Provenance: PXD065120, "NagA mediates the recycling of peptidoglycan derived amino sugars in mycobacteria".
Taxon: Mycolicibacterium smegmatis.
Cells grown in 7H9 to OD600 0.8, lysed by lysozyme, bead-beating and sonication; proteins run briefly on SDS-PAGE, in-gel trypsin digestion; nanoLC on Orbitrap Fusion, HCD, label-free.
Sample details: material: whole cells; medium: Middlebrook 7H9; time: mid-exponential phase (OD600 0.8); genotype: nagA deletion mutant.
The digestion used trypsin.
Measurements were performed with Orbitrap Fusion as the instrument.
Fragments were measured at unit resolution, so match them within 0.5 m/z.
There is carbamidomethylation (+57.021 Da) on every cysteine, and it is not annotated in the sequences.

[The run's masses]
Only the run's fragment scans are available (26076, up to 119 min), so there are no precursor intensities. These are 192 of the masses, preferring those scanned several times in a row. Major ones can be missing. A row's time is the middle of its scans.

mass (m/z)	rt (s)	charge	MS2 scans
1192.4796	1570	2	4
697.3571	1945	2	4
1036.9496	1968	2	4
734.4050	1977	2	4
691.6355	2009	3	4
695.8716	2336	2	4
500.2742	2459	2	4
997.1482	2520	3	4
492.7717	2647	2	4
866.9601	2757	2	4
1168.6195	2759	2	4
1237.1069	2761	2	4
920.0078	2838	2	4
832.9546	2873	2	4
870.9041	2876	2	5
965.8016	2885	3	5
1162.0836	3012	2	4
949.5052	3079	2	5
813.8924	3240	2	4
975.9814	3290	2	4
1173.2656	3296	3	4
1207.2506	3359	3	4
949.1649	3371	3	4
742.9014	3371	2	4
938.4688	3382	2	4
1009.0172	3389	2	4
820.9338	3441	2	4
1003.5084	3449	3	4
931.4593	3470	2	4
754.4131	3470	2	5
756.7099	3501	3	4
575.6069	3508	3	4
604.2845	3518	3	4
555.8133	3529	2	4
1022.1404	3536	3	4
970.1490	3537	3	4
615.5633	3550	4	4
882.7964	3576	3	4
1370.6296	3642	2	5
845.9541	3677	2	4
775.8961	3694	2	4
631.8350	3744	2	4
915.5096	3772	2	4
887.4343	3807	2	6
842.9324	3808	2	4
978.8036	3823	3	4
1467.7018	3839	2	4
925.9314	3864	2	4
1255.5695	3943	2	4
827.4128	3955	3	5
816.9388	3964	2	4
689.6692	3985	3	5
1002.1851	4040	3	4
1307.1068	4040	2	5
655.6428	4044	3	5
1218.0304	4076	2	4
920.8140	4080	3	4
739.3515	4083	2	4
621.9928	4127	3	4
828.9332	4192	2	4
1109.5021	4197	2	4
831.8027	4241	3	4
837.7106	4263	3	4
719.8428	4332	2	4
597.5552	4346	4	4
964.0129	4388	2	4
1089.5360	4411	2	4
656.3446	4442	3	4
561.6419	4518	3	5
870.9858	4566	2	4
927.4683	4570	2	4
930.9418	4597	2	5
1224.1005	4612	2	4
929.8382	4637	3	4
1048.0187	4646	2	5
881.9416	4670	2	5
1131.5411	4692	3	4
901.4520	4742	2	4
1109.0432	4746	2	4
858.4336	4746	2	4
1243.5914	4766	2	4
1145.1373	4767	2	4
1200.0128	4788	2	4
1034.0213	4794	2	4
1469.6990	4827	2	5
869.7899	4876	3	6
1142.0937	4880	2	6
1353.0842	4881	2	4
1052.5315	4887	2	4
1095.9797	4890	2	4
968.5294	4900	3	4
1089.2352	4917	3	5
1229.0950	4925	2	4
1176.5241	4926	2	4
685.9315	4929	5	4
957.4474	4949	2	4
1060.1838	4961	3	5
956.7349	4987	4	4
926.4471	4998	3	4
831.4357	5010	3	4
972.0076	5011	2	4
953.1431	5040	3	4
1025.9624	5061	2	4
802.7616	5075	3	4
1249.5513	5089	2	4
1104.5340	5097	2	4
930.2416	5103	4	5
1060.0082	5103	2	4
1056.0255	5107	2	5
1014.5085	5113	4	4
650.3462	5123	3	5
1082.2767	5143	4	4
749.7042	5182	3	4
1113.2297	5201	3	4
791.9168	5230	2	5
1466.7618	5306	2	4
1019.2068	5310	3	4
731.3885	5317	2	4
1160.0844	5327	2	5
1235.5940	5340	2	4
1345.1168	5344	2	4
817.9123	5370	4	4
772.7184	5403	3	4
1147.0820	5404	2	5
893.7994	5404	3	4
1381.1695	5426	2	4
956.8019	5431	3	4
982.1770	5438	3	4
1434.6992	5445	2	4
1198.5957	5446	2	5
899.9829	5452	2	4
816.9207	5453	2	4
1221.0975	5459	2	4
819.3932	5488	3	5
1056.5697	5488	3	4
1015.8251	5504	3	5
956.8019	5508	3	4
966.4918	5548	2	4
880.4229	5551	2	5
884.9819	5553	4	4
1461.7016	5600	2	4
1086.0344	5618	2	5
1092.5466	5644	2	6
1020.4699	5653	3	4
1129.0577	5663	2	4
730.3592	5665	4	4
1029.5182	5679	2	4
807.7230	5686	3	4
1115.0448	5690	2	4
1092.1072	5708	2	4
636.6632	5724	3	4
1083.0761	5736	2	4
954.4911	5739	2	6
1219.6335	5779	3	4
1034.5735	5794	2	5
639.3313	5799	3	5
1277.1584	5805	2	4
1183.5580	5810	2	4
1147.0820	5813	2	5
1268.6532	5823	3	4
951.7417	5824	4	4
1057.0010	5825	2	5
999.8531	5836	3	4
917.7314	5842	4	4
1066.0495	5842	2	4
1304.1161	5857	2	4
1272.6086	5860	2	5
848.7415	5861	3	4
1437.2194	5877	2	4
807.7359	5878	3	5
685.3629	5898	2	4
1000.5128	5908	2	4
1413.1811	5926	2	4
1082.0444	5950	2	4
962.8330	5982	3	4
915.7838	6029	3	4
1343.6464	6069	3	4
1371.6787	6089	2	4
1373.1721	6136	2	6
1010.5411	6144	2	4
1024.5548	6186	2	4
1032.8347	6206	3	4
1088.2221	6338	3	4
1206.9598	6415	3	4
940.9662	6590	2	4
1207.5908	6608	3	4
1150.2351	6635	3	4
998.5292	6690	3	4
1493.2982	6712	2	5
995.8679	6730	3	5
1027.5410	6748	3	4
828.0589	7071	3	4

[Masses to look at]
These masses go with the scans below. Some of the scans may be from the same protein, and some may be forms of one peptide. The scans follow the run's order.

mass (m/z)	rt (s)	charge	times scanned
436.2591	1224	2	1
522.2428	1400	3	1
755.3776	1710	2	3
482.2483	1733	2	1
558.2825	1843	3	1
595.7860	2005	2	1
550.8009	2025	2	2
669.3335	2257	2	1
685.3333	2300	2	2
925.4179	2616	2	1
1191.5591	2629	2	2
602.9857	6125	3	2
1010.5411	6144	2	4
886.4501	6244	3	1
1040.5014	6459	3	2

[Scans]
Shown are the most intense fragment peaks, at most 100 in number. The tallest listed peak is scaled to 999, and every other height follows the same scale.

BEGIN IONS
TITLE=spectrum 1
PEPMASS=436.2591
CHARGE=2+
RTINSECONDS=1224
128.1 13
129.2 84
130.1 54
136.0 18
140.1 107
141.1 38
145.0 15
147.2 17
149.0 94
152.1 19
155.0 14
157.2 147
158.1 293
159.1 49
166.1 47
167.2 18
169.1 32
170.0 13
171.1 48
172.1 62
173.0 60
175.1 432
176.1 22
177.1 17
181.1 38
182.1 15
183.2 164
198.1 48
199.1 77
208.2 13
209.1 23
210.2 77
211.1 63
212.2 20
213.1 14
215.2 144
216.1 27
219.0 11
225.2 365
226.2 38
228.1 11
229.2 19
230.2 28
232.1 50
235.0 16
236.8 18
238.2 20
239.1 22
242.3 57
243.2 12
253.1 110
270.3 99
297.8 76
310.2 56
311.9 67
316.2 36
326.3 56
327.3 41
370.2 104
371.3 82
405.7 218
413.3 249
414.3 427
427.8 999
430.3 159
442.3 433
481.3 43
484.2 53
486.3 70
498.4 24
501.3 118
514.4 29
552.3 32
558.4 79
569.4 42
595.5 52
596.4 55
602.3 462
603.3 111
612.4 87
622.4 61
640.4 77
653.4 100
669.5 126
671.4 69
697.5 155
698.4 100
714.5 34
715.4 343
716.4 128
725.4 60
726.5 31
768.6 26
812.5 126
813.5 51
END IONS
Peptide call: RLTAPTGR
How sure: 0.99
Protein: HAD-superfamily hydrolase subfamily IA, variant 3 (MSMEI_1046, I7G2Y9)
Assigned peaks: 602.3 y6 | 442.3 b4 | 175.1 y1 | 715.4 y7 | 158.1 y1-NH3 | 413.3 y4-NH3 | 430.3 y4 | 697.5 b7 | 157.2 y1-H2O | 215.2 y2-NH3 | 716.4 y7 13C | 669.5 a7 | 501.3 y5 | 603.3 y6 13C | 253.1 b2-NH3 | 270.3 b2 | 612.4 a6 | 129.2 a1 | 371.3 b3 | 640.4 b6 | 622.4 b6-H2O | 232.1 y2 | 316.2 y3-NH3

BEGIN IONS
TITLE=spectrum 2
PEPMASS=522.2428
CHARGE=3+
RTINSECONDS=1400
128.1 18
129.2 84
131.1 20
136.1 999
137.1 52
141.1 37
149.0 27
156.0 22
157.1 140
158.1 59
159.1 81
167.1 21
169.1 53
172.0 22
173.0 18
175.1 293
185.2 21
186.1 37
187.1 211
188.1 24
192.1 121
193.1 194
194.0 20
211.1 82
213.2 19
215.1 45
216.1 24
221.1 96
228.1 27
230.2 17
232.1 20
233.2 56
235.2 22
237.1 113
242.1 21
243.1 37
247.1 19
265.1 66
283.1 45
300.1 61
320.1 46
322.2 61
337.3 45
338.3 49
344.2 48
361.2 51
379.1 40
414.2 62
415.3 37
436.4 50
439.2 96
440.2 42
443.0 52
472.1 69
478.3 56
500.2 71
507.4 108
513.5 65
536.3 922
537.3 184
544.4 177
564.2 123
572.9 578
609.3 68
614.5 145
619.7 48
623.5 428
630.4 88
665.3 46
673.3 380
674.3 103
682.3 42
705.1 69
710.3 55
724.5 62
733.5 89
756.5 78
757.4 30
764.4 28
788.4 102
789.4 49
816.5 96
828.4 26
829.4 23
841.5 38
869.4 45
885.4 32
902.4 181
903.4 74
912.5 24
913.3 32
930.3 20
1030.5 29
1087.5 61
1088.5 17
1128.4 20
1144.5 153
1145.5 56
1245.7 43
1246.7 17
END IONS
Peptide call: VGYTGGQNDHPTYR
How sure: 0.99
Protein: Peptide methionine sulfoxide reductase MsrA (msrA, A0R6A2)
Assigned peaks: 136.1 Imm-Y | 536.3 y4 | 572.9 y10²⁺ | 623.5 y11²⁺ | 673.3 y5 | 175.1 y1 | 537.3 y4 13C | 902.4 y7 | 544.4 y9²⁺ | 1144.5 y10 | 614.5 b12²⁺ or y11-H2O²⁺ | 157.1 b2 | 674.3 y5 13C | 788.4 y6 | 439.2 y3 | 733.5 y13²⁺ | 129.2 a2 | 211.1 b4²⁺ or y3-H2O²⁺ | 903.4 y7 13C | 1087.5 y9 | 1145.5 y10 13C | 478.3 b5 | 789.4 y6 13C | 338.3 y2 | 1245.7 y11 | 1030.5 y8 | 1088.5 y9 13C | 1246.7 y11 13C

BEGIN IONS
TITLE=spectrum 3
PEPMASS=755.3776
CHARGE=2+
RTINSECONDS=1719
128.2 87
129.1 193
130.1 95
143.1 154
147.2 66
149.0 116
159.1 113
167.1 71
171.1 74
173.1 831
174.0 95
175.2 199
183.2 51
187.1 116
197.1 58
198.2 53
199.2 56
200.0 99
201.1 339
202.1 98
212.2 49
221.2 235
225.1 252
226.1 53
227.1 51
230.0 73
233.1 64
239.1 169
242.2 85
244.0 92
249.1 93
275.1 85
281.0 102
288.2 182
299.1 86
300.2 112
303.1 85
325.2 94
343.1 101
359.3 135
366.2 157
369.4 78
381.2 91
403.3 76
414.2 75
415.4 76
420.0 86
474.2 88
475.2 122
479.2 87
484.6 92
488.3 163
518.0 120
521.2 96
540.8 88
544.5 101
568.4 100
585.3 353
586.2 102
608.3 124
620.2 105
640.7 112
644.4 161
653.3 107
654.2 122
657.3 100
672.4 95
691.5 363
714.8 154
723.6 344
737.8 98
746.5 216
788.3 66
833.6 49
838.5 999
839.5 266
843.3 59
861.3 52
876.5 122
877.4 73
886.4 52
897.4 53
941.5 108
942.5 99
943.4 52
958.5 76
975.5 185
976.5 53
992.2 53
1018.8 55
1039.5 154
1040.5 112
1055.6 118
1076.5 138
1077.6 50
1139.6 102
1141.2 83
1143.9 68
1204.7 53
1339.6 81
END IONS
Peptide call: GM[Oxidation]TQTHPGVPEALR
How sure: 0.99
Protein: Glycogen debranching enzyme GlgX (glgX, A0QX62)
Assigned peaks: 838.5 y8 | 585.3 y5 | 839.5 y8 13C | 746.5 precursor-H2O²⁺ | 175.2 y1 | 975.5 y9 | 288.2 b3-H2O or y2 | 488.3 y4 | 1076.5 y10 | 359.3 y3 | 654.2 b6-H2O | 187.1 b2-H2O | 653.3 y12²⁺ | 586.2 y5 13C | 672.4 b6 | 420.0 y8²⁺ | 958.5 y9-NH3 | 1204.7 y11 | 976.5 y9 13C | 897.4 a9 | 1077.6 y10 13C

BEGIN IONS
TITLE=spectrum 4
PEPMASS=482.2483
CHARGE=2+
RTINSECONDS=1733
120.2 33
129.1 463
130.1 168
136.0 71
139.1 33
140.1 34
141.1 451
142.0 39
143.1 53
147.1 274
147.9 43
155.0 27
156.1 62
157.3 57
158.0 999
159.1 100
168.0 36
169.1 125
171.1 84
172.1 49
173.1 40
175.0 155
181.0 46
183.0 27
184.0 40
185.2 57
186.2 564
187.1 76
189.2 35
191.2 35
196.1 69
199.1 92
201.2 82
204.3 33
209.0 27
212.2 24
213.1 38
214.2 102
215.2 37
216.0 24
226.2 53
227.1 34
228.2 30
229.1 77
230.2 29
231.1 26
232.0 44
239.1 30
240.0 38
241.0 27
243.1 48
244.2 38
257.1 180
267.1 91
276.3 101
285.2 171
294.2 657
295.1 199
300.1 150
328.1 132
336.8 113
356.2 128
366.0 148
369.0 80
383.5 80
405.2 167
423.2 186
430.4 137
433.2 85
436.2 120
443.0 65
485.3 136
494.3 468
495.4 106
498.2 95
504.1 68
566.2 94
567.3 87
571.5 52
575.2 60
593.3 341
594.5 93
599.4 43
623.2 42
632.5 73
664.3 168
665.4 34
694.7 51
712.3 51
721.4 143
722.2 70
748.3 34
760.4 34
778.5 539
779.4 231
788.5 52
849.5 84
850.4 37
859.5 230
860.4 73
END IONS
Peptide call: NAGGAVAEFK
How sure: 0.99
Protein: Glycogen debranching enzyme GlgX (glgX, A0QX62)
Assigned peaks: 158.0 a2 | 294.2 y2 | 186.2 b2 | 778.5 y8 | 494.3 y4 | 129.1 y1-H2O | 593.3 y5 | 147.1 y1 | 779.4 y8 13C | 423.2 y3 | 664.3 y6 | 405.2 y3-H2O | 300.1 b4 | 721.4 y7 | 169.1 b2-NH3 | 495.4 y4 13C | 594.5 y5 13C | 849.5 y9 | 722.2 y7 13C | 226.2 b3-NH3 | 243.1 b3 | 850.4 y9 13C | 168.0 b2-H2O | 665.4 y6 13C | 760.4 y8-H2O | 120.2 Imm-F

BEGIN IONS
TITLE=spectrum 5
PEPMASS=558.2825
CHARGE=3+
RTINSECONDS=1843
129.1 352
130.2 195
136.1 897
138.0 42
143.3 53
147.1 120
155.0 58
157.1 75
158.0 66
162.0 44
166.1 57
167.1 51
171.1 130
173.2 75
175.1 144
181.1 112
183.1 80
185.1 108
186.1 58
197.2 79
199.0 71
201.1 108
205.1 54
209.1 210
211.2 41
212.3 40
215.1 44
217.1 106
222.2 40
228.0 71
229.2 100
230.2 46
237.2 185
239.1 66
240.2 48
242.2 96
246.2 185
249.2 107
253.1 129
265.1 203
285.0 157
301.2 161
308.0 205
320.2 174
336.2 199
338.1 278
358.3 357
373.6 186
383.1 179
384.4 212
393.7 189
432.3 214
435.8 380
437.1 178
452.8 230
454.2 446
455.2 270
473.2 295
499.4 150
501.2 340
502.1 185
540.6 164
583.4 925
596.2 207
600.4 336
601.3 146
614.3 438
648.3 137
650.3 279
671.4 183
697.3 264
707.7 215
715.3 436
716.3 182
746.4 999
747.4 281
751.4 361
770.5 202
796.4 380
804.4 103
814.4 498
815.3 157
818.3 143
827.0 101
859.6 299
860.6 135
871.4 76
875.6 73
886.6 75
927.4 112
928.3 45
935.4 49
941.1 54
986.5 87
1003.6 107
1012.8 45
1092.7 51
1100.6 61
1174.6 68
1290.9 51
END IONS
Peptide call: TPYHDTVIYEAHVK
How sure: 0.98
Protein: Glycogen debranching enzyme GlgX (glgX, A0QX62)
Assigned peaks: 746.4 y6 | 583.4 y5 | 136.1 Imm-Y | 814.4 b7 | 454.2 y4 | 614.3 b5 | 715.3 b6 | 796.4 b7-H2O | 358.3 b6²⁺ | 129.1 y1-H2O | 859.6 y7 | 747.4 y6 13C | 697.3 b6-H2O | 596.2 b5-H2O | 246.2 y2 | 716.3 b6 13C | 383.1 y3 | 815.3 b7 13C | 860.6 y7 13C | 171.1 a2 | 147.1 y1 | 181.1 b2-H2O | 927.4 b8 | 229.2 y2-NH3 | 199.0 b2 | 1174.6 y10 | 928.3 b8 13C

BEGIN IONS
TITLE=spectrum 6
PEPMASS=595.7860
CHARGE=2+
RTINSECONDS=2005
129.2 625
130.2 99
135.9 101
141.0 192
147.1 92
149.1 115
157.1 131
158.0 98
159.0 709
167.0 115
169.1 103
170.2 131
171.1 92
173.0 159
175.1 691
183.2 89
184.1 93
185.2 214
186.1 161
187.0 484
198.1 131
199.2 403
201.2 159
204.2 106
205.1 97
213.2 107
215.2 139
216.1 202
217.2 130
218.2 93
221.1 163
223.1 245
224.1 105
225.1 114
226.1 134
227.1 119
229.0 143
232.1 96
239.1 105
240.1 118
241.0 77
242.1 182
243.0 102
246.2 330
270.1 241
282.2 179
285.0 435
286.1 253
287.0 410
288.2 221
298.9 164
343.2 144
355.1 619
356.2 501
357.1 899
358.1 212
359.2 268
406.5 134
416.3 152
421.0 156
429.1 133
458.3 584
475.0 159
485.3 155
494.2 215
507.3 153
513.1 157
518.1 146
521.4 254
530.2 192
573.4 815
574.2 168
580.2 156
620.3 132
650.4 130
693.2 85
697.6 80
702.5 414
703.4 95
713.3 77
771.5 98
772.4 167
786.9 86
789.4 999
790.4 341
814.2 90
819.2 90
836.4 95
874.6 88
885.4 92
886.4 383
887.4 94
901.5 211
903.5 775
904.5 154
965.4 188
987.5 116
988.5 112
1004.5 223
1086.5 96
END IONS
Peptide call: DATNSEDVLAR
How sure: 0.99
Protein: Exopolyphosphatase 1 (MSMEI_0916, I7G2R8)
Assigned peaks: 789.4 y7 | 573.4 y5 | 903.5 y8 | 159.0 a2 | 175.1 y1 | 458.3 y4 | 187.0 b2 | 702.5 y6 | 287.0 y5²⁺ | 790.4 y7 13C | 246.2 y2 | 359.2 y3 | 270.1 b3-H2O | 1004.5 y9 | 574.2 y5 13C | 772.4 y7-NH3 | 904.5 y8 13C | 157.1 y1-H2O | 987.5 y9-NH3 | 169.1 b2-H2O | 703.4 y6 13C | 885.4 y8-H2O

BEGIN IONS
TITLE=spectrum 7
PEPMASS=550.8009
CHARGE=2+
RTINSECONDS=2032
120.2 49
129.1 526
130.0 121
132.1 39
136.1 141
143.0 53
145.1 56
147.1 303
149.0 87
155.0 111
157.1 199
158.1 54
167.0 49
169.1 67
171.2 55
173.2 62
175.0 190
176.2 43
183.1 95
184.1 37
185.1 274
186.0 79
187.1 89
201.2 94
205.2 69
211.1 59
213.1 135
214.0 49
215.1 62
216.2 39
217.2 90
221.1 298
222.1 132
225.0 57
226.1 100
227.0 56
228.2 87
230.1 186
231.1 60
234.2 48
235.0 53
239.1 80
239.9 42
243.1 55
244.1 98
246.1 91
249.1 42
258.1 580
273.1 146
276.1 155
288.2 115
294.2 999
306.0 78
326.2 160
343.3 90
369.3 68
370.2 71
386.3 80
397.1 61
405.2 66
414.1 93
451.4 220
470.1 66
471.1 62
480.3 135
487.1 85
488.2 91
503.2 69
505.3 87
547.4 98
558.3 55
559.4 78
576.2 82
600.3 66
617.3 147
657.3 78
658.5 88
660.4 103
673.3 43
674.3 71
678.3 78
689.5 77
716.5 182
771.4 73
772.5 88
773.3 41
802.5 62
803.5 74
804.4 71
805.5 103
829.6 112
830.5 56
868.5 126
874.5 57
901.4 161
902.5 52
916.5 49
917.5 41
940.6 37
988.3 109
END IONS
Peptide call: AGAPDLAVATSK
How sure: 0.99
Protein: Exopolyphosphatase 1 (MSMEI_0916, I7G2R8)
Assigned peaks: 129.1 b2 | 147.1 y1 | 451.4 y9²⁺ | 901.4 y9 | 488.2 y5-NH3 | 217.2 y2-NH3 | 505.3 y5 | 576.2 y6 | 559.4 y6-NH3 | 689.5 y7 | 558.3 y6-H2O | 902.5 y9 13C | 234.2 y2

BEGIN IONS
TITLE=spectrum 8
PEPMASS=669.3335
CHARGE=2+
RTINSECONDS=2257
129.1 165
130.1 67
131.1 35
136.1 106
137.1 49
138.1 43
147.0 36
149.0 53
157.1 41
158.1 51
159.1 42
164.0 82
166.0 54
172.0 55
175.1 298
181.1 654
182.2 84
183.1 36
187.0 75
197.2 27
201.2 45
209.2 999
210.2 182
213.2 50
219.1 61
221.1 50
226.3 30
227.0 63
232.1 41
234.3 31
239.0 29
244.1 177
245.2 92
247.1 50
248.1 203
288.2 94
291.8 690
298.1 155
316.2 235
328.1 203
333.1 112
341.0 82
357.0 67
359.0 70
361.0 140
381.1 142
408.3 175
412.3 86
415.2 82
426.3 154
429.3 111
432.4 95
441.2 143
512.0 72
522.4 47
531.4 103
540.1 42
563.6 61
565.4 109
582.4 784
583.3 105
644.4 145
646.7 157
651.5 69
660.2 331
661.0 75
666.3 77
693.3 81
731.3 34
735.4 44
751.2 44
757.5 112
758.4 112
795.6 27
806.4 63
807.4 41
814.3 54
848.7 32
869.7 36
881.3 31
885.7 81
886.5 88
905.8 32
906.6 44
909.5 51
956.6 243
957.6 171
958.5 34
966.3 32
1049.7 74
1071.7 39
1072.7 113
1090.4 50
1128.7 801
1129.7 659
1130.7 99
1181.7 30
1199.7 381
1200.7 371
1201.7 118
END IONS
Peptide call: EWLPDDPPGRR
How sure: 0.85
Protein: Exopolyphosphatase 1 (MSMEI_0916, I7G2R8)
Assigned peaks: 582.4 y5 | 291.8 y5²⁺ | 660.2 precursor-H2O²⁺ | 175.1 y1 | 316.2 b2 | 298.1 b2-H2O | 429.3 b3 | 565.4 y5-NH3 | 583.3 y5 13C | 288.2 a2 | 158.1 y1-NH3 | 909.5 y8 | 157.1 y1-H2O

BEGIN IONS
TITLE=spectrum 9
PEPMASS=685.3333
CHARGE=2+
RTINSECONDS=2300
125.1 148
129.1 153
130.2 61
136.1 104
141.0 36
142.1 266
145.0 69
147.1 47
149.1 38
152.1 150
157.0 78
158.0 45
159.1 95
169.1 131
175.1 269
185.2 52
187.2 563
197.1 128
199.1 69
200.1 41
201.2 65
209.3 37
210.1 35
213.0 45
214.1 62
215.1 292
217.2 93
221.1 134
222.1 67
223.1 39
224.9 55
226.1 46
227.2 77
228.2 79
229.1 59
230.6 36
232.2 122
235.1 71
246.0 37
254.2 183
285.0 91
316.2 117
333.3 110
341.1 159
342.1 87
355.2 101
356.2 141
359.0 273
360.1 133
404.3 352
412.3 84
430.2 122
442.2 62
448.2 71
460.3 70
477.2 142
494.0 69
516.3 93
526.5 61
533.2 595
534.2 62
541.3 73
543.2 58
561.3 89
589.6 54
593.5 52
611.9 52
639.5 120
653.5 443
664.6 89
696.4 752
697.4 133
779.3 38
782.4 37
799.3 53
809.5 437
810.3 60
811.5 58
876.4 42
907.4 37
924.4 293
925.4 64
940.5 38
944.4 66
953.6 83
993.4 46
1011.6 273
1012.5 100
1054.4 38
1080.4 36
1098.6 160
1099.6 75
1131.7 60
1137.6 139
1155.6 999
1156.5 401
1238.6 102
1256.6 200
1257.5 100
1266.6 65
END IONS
Peptide call: LTGSSDLYEATGR
How sure: 0.99
Protein: Glycogen debranching enzyme GlgX (glgX, A0QX62)
Assigned peaks: 1155.6 y11 | 696.4 y6 | 533.2 y5 | 187.2 a2 | 809.5 y7 | 1156.5 y11 13C | 404.3 y4 | 924.4 y8 | 215.1 b2 | 1011.6 y9 | 175.1 y1 | 1256.6 y12 | 254.2 b3-H2O | 1098.6 y10 | 341.1 b4-H2O | 1137.6 y11-H2O | 697.4 y6 13C | 197.1 b2-H2O | 232.2 y2 | 316.2 y3-NH3 | 333.3 y3 | 136.1 Imm-Y | 1238.6 y12-H2O | 1257.5 y12 13C | 1012.5 y9 13C | 516.3 y5-NH3 | 561.3 b6 | 157.0 y1-H2O | 1099.6 y10 13C | 925.4 y8 13C | 214.1 y2-H2O | 534.2 y5 13C | 810.3 y7 13C | 907.4 y8-NH3

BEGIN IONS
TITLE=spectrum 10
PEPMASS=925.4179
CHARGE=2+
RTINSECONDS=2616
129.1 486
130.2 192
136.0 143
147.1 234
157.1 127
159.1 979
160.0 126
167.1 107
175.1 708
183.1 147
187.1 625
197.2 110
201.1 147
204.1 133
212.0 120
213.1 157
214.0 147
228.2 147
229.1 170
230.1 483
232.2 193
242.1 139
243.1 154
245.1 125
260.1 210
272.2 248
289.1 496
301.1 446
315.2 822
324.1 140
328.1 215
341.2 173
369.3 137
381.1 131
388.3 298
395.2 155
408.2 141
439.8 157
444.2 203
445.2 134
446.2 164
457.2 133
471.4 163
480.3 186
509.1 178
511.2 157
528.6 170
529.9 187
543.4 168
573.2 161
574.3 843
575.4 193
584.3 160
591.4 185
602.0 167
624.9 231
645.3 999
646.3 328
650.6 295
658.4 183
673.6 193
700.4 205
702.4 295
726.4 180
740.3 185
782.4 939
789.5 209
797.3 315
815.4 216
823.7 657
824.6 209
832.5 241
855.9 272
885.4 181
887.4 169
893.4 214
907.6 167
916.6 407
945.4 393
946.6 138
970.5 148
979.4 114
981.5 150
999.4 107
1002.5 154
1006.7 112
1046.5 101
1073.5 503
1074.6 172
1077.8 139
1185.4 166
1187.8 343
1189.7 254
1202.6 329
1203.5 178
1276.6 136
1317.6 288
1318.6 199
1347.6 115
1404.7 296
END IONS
Peptide call: SVQMSDEQYHAWVNR
How sure: 0.99
Protein: HAD-superfamily hydrolase subfamily IA, variant 3 (MSMEI_1046, I7G2Y9)
Assigned peaks: 645.3 y5 | 782.4 y6 | 574.3 y4 | 315.2 b3 | 175.1 y1 | 187.1 b2 | 1073.5 y8 | 289.1 y2 | 916.6 precursor-H2O²⁺ | 945.4 y7 | 1202.6 y9 | 646.3 y5 13C | 388.3 y3 | 1404.7 y11 | 1317.6 y10 | 272.2 y2-NH3 | 832.5 y13²⁺ | 1318.6 y10 13C | 575.4 y4 13C | 1203.5 y9 13C | 1074.6 y8 13C | 887.4 b8-H2O | 602.0 y9²⁺ | 446.2 b4 | 136.0 Imm-Y | 946.6 y7 13C | 1276.6 b11

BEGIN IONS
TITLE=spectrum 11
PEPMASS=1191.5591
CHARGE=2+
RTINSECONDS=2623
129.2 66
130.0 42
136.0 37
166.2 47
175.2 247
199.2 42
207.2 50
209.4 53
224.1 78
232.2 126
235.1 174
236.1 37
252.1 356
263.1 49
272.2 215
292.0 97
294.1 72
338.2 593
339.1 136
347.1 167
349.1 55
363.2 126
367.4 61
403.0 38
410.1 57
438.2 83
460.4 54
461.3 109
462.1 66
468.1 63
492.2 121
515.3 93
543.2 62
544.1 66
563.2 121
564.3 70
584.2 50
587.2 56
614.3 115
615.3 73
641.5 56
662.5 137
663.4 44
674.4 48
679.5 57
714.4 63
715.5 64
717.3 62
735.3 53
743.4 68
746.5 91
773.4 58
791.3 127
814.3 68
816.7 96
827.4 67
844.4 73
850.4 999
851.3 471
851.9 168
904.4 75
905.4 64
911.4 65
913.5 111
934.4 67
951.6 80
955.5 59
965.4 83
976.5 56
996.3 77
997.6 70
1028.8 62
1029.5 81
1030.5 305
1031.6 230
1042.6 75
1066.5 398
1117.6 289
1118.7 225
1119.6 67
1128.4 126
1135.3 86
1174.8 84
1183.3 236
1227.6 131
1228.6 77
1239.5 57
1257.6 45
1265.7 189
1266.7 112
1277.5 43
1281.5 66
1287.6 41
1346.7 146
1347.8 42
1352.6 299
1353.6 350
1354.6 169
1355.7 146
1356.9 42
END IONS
Peptide call: NHPGHAEAVEIVYDPAQTDYR
How sure: 0.99
Protein: Peptide methionine sulfoxide reductase MsrA (msrA, A0R6A2)
Assigned peaks: 850.4 y7 | 338.2 y2 | 851.3 y7 13C | 252.1 b2 | 175.2 y1 | 235.1 b2-NH3 | 1227.6 y10 | 1128.4 y9 | 614.3 b6 | 913.5 b9 | 515.3 a5 | 965.4 y8 | 224.1 a2 | 1228.6 y10 13C | 1042.6 b10 | 743.4 b7 | 814.3 b8 | 543.2 b5 | 349.1 b3 | 136.0 Imm-Y

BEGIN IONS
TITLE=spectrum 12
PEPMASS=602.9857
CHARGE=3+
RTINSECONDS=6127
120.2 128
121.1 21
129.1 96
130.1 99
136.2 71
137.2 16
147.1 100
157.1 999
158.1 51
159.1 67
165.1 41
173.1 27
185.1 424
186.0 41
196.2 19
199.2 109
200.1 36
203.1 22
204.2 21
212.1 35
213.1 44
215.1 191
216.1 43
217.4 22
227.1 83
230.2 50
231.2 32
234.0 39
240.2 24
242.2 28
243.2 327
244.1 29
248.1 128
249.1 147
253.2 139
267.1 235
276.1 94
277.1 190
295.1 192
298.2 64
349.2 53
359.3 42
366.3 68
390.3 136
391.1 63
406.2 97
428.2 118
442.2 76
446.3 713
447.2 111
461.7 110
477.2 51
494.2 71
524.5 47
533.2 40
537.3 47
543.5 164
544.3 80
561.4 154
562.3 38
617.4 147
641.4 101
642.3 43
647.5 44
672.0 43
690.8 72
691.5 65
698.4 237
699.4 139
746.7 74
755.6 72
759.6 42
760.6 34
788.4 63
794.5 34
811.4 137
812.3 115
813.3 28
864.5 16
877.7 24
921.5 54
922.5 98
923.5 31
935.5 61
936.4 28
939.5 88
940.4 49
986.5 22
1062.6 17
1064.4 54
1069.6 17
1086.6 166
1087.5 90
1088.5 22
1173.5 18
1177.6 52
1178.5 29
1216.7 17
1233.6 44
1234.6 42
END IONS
Peptide call: ALLEFFFQIHDPTTK
How sure: 0.99
Protein: Peptide methionine sulfoxide reductase MsrA (msrA, A0R6A2)
Assigned peaks: 157.1 a2 | 446.3 y4 | 185.1 b2 | 698.4 y6 | 1086.6 y9 | 561.4 y5 | 617.4 y10²⁺ | 699.4 y6 13C | 811.4 y7 | 248.1 y2 | 120.2 Imm-F | 428.2 y4-H2O | 447.2 y4 13C | 461.7 y8-NH3²⁺ or y8-H2O²⁺ | 147.1 y1 | 130.1 y1-NH3 | 922.5 y8-NH3 | 406.2 y7²⁺ | 129.1 y1-H2O | 1087.5 y9 13C | 939.5 y8 | 755.6 y12²⁺ | 690.8 y11²⁺ | 298.2 b3 | 921.5 y8-H2O | 349.2 y3 | 230.2 y2-H2O | 940.4 y8 13C | 1233.6 y10 | 1234.6 y10 13C | 562.3 y5 13C | 923.5 y8-NH3 13C

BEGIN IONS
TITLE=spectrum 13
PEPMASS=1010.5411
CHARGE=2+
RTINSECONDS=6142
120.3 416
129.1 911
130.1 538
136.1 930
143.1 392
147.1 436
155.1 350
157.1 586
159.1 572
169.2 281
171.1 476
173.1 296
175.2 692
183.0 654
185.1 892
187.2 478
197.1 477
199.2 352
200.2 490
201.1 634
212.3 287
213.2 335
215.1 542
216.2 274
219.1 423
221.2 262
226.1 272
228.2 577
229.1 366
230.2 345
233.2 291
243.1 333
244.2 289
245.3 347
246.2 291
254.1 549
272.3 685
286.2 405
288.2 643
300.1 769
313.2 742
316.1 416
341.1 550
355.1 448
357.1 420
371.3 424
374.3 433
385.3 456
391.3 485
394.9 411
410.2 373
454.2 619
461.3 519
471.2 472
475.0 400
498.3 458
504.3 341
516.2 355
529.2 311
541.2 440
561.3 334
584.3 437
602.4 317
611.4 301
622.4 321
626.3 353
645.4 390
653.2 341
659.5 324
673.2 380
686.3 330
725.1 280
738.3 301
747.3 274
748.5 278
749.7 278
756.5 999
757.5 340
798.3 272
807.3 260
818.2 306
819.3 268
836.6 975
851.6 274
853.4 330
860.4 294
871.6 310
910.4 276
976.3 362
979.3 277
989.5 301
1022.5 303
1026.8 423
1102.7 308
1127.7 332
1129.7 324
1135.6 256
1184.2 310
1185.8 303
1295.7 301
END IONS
Peptide call: LSAFFDLVQQDPVVSQVK
How sure: 0.99
Protein: Glycogen debranching enzyme GlgX (glgX, A0QX62)
Assigned peaks: 756.5 y7 | 129.1 y1-H2O | 272.3 b3 | 201.1 b2 | 228.2 y2-H2O | 254.1 b3-H2O | 461.3 y4 | 147.1 y1 | 374.3 y3 | 120.3 Imm-F | 757.5 y7 13C | 1127.7 y10 | 659.5 y6 | 871.6 y8 | 173.1 a2 | 910.4 y16²⁺

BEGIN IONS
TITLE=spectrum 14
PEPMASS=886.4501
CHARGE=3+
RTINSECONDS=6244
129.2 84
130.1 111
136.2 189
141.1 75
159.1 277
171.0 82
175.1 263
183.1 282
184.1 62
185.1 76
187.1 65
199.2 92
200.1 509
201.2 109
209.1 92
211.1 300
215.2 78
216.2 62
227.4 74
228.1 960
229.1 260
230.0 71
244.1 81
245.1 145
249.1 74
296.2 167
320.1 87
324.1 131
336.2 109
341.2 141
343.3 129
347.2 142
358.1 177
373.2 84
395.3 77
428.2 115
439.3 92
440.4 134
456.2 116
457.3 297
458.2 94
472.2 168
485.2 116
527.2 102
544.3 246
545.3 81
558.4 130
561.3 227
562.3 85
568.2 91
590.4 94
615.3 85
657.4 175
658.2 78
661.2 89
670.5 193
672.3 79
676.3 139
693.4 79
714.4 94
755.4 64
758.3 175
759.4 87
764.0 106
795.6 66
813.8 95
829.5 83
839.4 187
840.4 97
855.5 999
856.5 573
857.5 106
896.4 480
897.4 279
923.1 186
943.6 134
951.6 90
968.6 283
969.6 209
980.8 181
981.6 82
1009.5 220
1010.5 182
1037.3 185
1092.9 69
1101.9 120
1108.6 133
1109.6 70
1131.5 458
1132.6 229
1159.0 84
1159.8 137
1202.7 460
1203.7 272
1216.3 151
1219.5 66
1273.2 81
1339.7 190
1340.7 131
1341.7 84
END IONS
Peptide call: INLDEIDGYVWHAYLPTISPGQR
How sure: 0.99
Protein: Glycogen debranching enzyme GlgX (glgX, A0QX62)
Assigned peaks: 855.5 y8 | 228.1 b2 | 856.5 y8 13C | 200.1 a2 | 1202.7 y11 | 1131.5 y10 | 211.1 b2-NH3 | 457.3 y4 | 968.6 y9 | 159.1 Imm-W | 1203.7 y11 13C | 175.1 y1 | 544.3 y5 | 969.6 y9 13C | 670.5 y12²⁺ | 1339.7 y12 | 136.2 Imm-Y | 923.1 y16²⁺ | 1037.3 y18²⁺ | 980.8 y17²⁺ | 657.4 y6 | 758.3 y7 | 341.2 b3 | 1340.7 y12 13C | 1101.9 y19²⁺ | 456.2 b4 | 428.2 a4 or y8²⁺ | 527.2 y5-NH3 | 458.2 y4 13C | 439.3 y4-H2O or b4-NH3 | 759.4 y7 13C | 545.3 y5 13C | 658.2 y6 13C

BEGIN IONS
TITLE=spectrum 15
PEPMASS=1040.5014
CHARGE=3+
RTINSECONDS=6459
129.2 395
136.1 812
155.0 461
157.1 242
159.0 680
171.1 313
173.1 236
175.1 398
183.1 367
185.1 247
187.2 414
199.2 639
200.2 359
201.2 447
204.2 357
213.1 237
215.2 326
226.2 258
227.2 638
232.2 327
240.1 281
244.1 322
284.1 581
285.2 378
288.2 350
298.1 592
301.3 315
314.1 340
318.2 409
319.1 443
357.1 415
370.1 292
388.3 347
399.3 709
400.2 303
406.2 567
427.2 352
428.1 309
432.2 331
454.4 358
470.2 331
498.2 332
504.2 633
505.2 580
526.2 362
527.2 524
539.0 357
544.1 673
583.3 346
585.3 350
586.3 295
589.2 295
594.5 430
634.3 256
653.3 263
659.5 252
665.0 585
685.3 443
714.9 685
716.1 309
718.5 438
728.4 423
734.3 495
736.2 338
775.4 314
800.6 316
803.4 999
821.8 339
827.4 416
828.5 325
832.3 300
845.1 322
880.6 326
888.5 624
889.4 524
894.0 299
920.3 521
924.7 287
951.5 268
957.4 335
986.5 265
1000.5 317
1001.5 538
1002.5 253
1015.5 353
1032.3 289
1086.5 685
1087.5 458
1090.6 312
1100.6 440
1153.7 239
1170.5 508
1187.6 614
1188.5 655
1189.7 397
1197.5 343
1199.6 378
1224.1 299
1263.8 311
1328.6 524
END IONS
Peptide call: LIAEPWDVGEGGYQVGNFPGLWTEWNGK
How sure: 0.90
Protein: Glycogen debranching enzyme GlgX (glgX, A0QX62)
Assigned peaks: 136.1 Imm-Y | 159.0 Imm-W | 199.2 a2 | 227.2 b2 | 504.2 y4 | 1187.6 y10 | 298.1 b3 | 920.3 y7 | 734.3 y6 | 1100.6 b21²⁺ | 318.2 y3 | 204.2 y2 | 1015.5 b19²⁺ | 427.2 b4 | 1090.6 y9

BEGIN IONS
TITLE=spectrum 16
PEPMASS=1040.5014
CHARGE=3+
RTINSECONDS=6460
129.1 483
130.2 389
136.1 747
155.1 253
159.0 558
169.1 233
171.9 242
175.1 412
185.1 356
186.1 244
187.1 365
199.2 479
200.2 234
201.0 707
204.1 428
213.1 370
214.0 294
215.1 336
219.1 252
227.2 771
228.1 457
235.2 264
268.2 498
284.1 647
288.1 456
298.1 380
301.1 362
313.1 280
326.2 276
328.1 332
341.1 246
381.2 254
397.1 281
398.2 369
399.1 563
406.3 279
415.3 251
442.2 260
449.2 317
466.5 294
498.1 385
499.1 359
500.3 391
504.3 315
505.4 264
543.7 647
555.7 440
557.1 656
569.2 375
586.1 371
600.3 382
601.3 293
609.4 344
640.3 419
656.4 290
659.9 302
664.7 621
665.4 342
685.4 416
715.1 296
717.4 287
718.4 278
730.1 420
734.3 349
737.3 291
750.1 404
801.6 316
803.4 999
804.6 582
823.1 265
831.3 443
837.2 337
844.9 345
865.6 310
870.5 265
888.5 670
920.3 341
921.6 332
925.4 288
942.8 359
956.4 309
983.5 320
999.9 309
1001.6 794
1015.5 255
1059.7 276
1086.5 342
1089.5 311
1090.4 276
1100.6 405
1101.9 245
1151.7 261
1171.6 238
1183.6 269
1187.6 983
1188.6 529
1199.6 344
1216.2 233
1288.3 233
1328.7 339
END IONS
The same precursor as scan 15 and at about the same time. Recurring here: that scan's b2, b3, b21²⁺, y2, y4, y6, y7 and y10.
Peptide call: LIAEPWDVGEGGYQVGNFPGLWTEWNGK
How sure: 0.90
Protein: Glycogen debranching enzyme GlgX (glgX, A0QX62)
Assigned peaks: 1187.6 y10 | 227.2 b2 | 136.1 Imm-Y | 159.0 Imm-W | 1188.6 y10 13C | 129.1 y1-H2O | 199.2 a2 | 204.1 y2 | 1100.6 b21²⁺ | 298.1 b3 | 734.3 y6 | 920.3 y7 | 504.3 y4 | 1015.5 b19²⁺ or y8-H2O

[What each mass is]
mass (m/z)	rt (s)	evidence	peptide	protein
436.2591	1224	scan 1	RLTAPTGR	HAD-superfamily hydrolase subfamily IA, variant 3 (I7G2Y9)
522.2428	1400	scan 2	VGYTGGQNDHPTYR	msrA
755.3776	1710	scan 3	GM[Oxidation]TQTHPGVPEALR	glgX
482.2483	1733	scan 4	NAGGAVAEFK	glgX
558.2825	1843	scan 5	TPYHDTVIYEAHVK	glgX
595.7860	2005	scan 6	DATNSEDVLAR	Exopolyphosphatase 1 (I7G2R8)
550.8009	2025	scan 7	AGAPDLAVATSK	Exopolyphosphatase 1 (I7G2R8)
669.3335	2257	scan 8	EWLPDDPPGRR	Exopolyphosphatase 1 (I7G2R8)
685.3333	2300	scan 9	LTGSSDLYEATGR	glgX
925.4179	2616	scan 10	SVQMSDEQYHAWVNR	HAD-superfamily hydrolase subfamily IA, variant 3 (I7G2Y9)
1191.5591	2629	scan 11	NHPGHAEAVEIVYDPAQTDYR	msrA
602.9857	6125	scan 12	ALLEFFFQIHDPTTK	msrA
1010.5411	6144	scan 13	LSAFFDLVQQDPVVSQVK	glgX
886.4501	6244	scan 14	INLDEIDGYVWHAYLPTISPGQR	glgX
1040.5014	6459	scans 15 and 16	LIAEPWDVGEGGYQVGNFPGLWTEWNGK	glgX

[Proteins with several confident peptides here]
- Scans 1 and 10: 2 peptides of HAD-superfamily hydrolase subfamily IA, variant 3 (MSMEI_1046, I7G2Y9). These scans cover residues 66-88 of its 248 residues.
- Scans 2, 11 and 12: 3 peptides of Peptide methionine sulfoxide reductase MsrA (msrA, A0R6A2). These scans cover residues 32-81 of its 171 residues.
- Scans 3, 4, 5, 9, 13, 14, 15 and 16: 7 peptides of Glycogen debranching enzyme GlgX (glgX, A0QX62). These scans cover residues 58-80, 165-192, 257-266, 374-419 and 442-454 of its 718 residues.
- Scans 6, 7 and 8: 3 peptides of Exopolyphosphatase 1 (MSMEI_0916, I7G2R8). These scans cover residues 85-95, 167-177 and 200-211 of its 323 residues.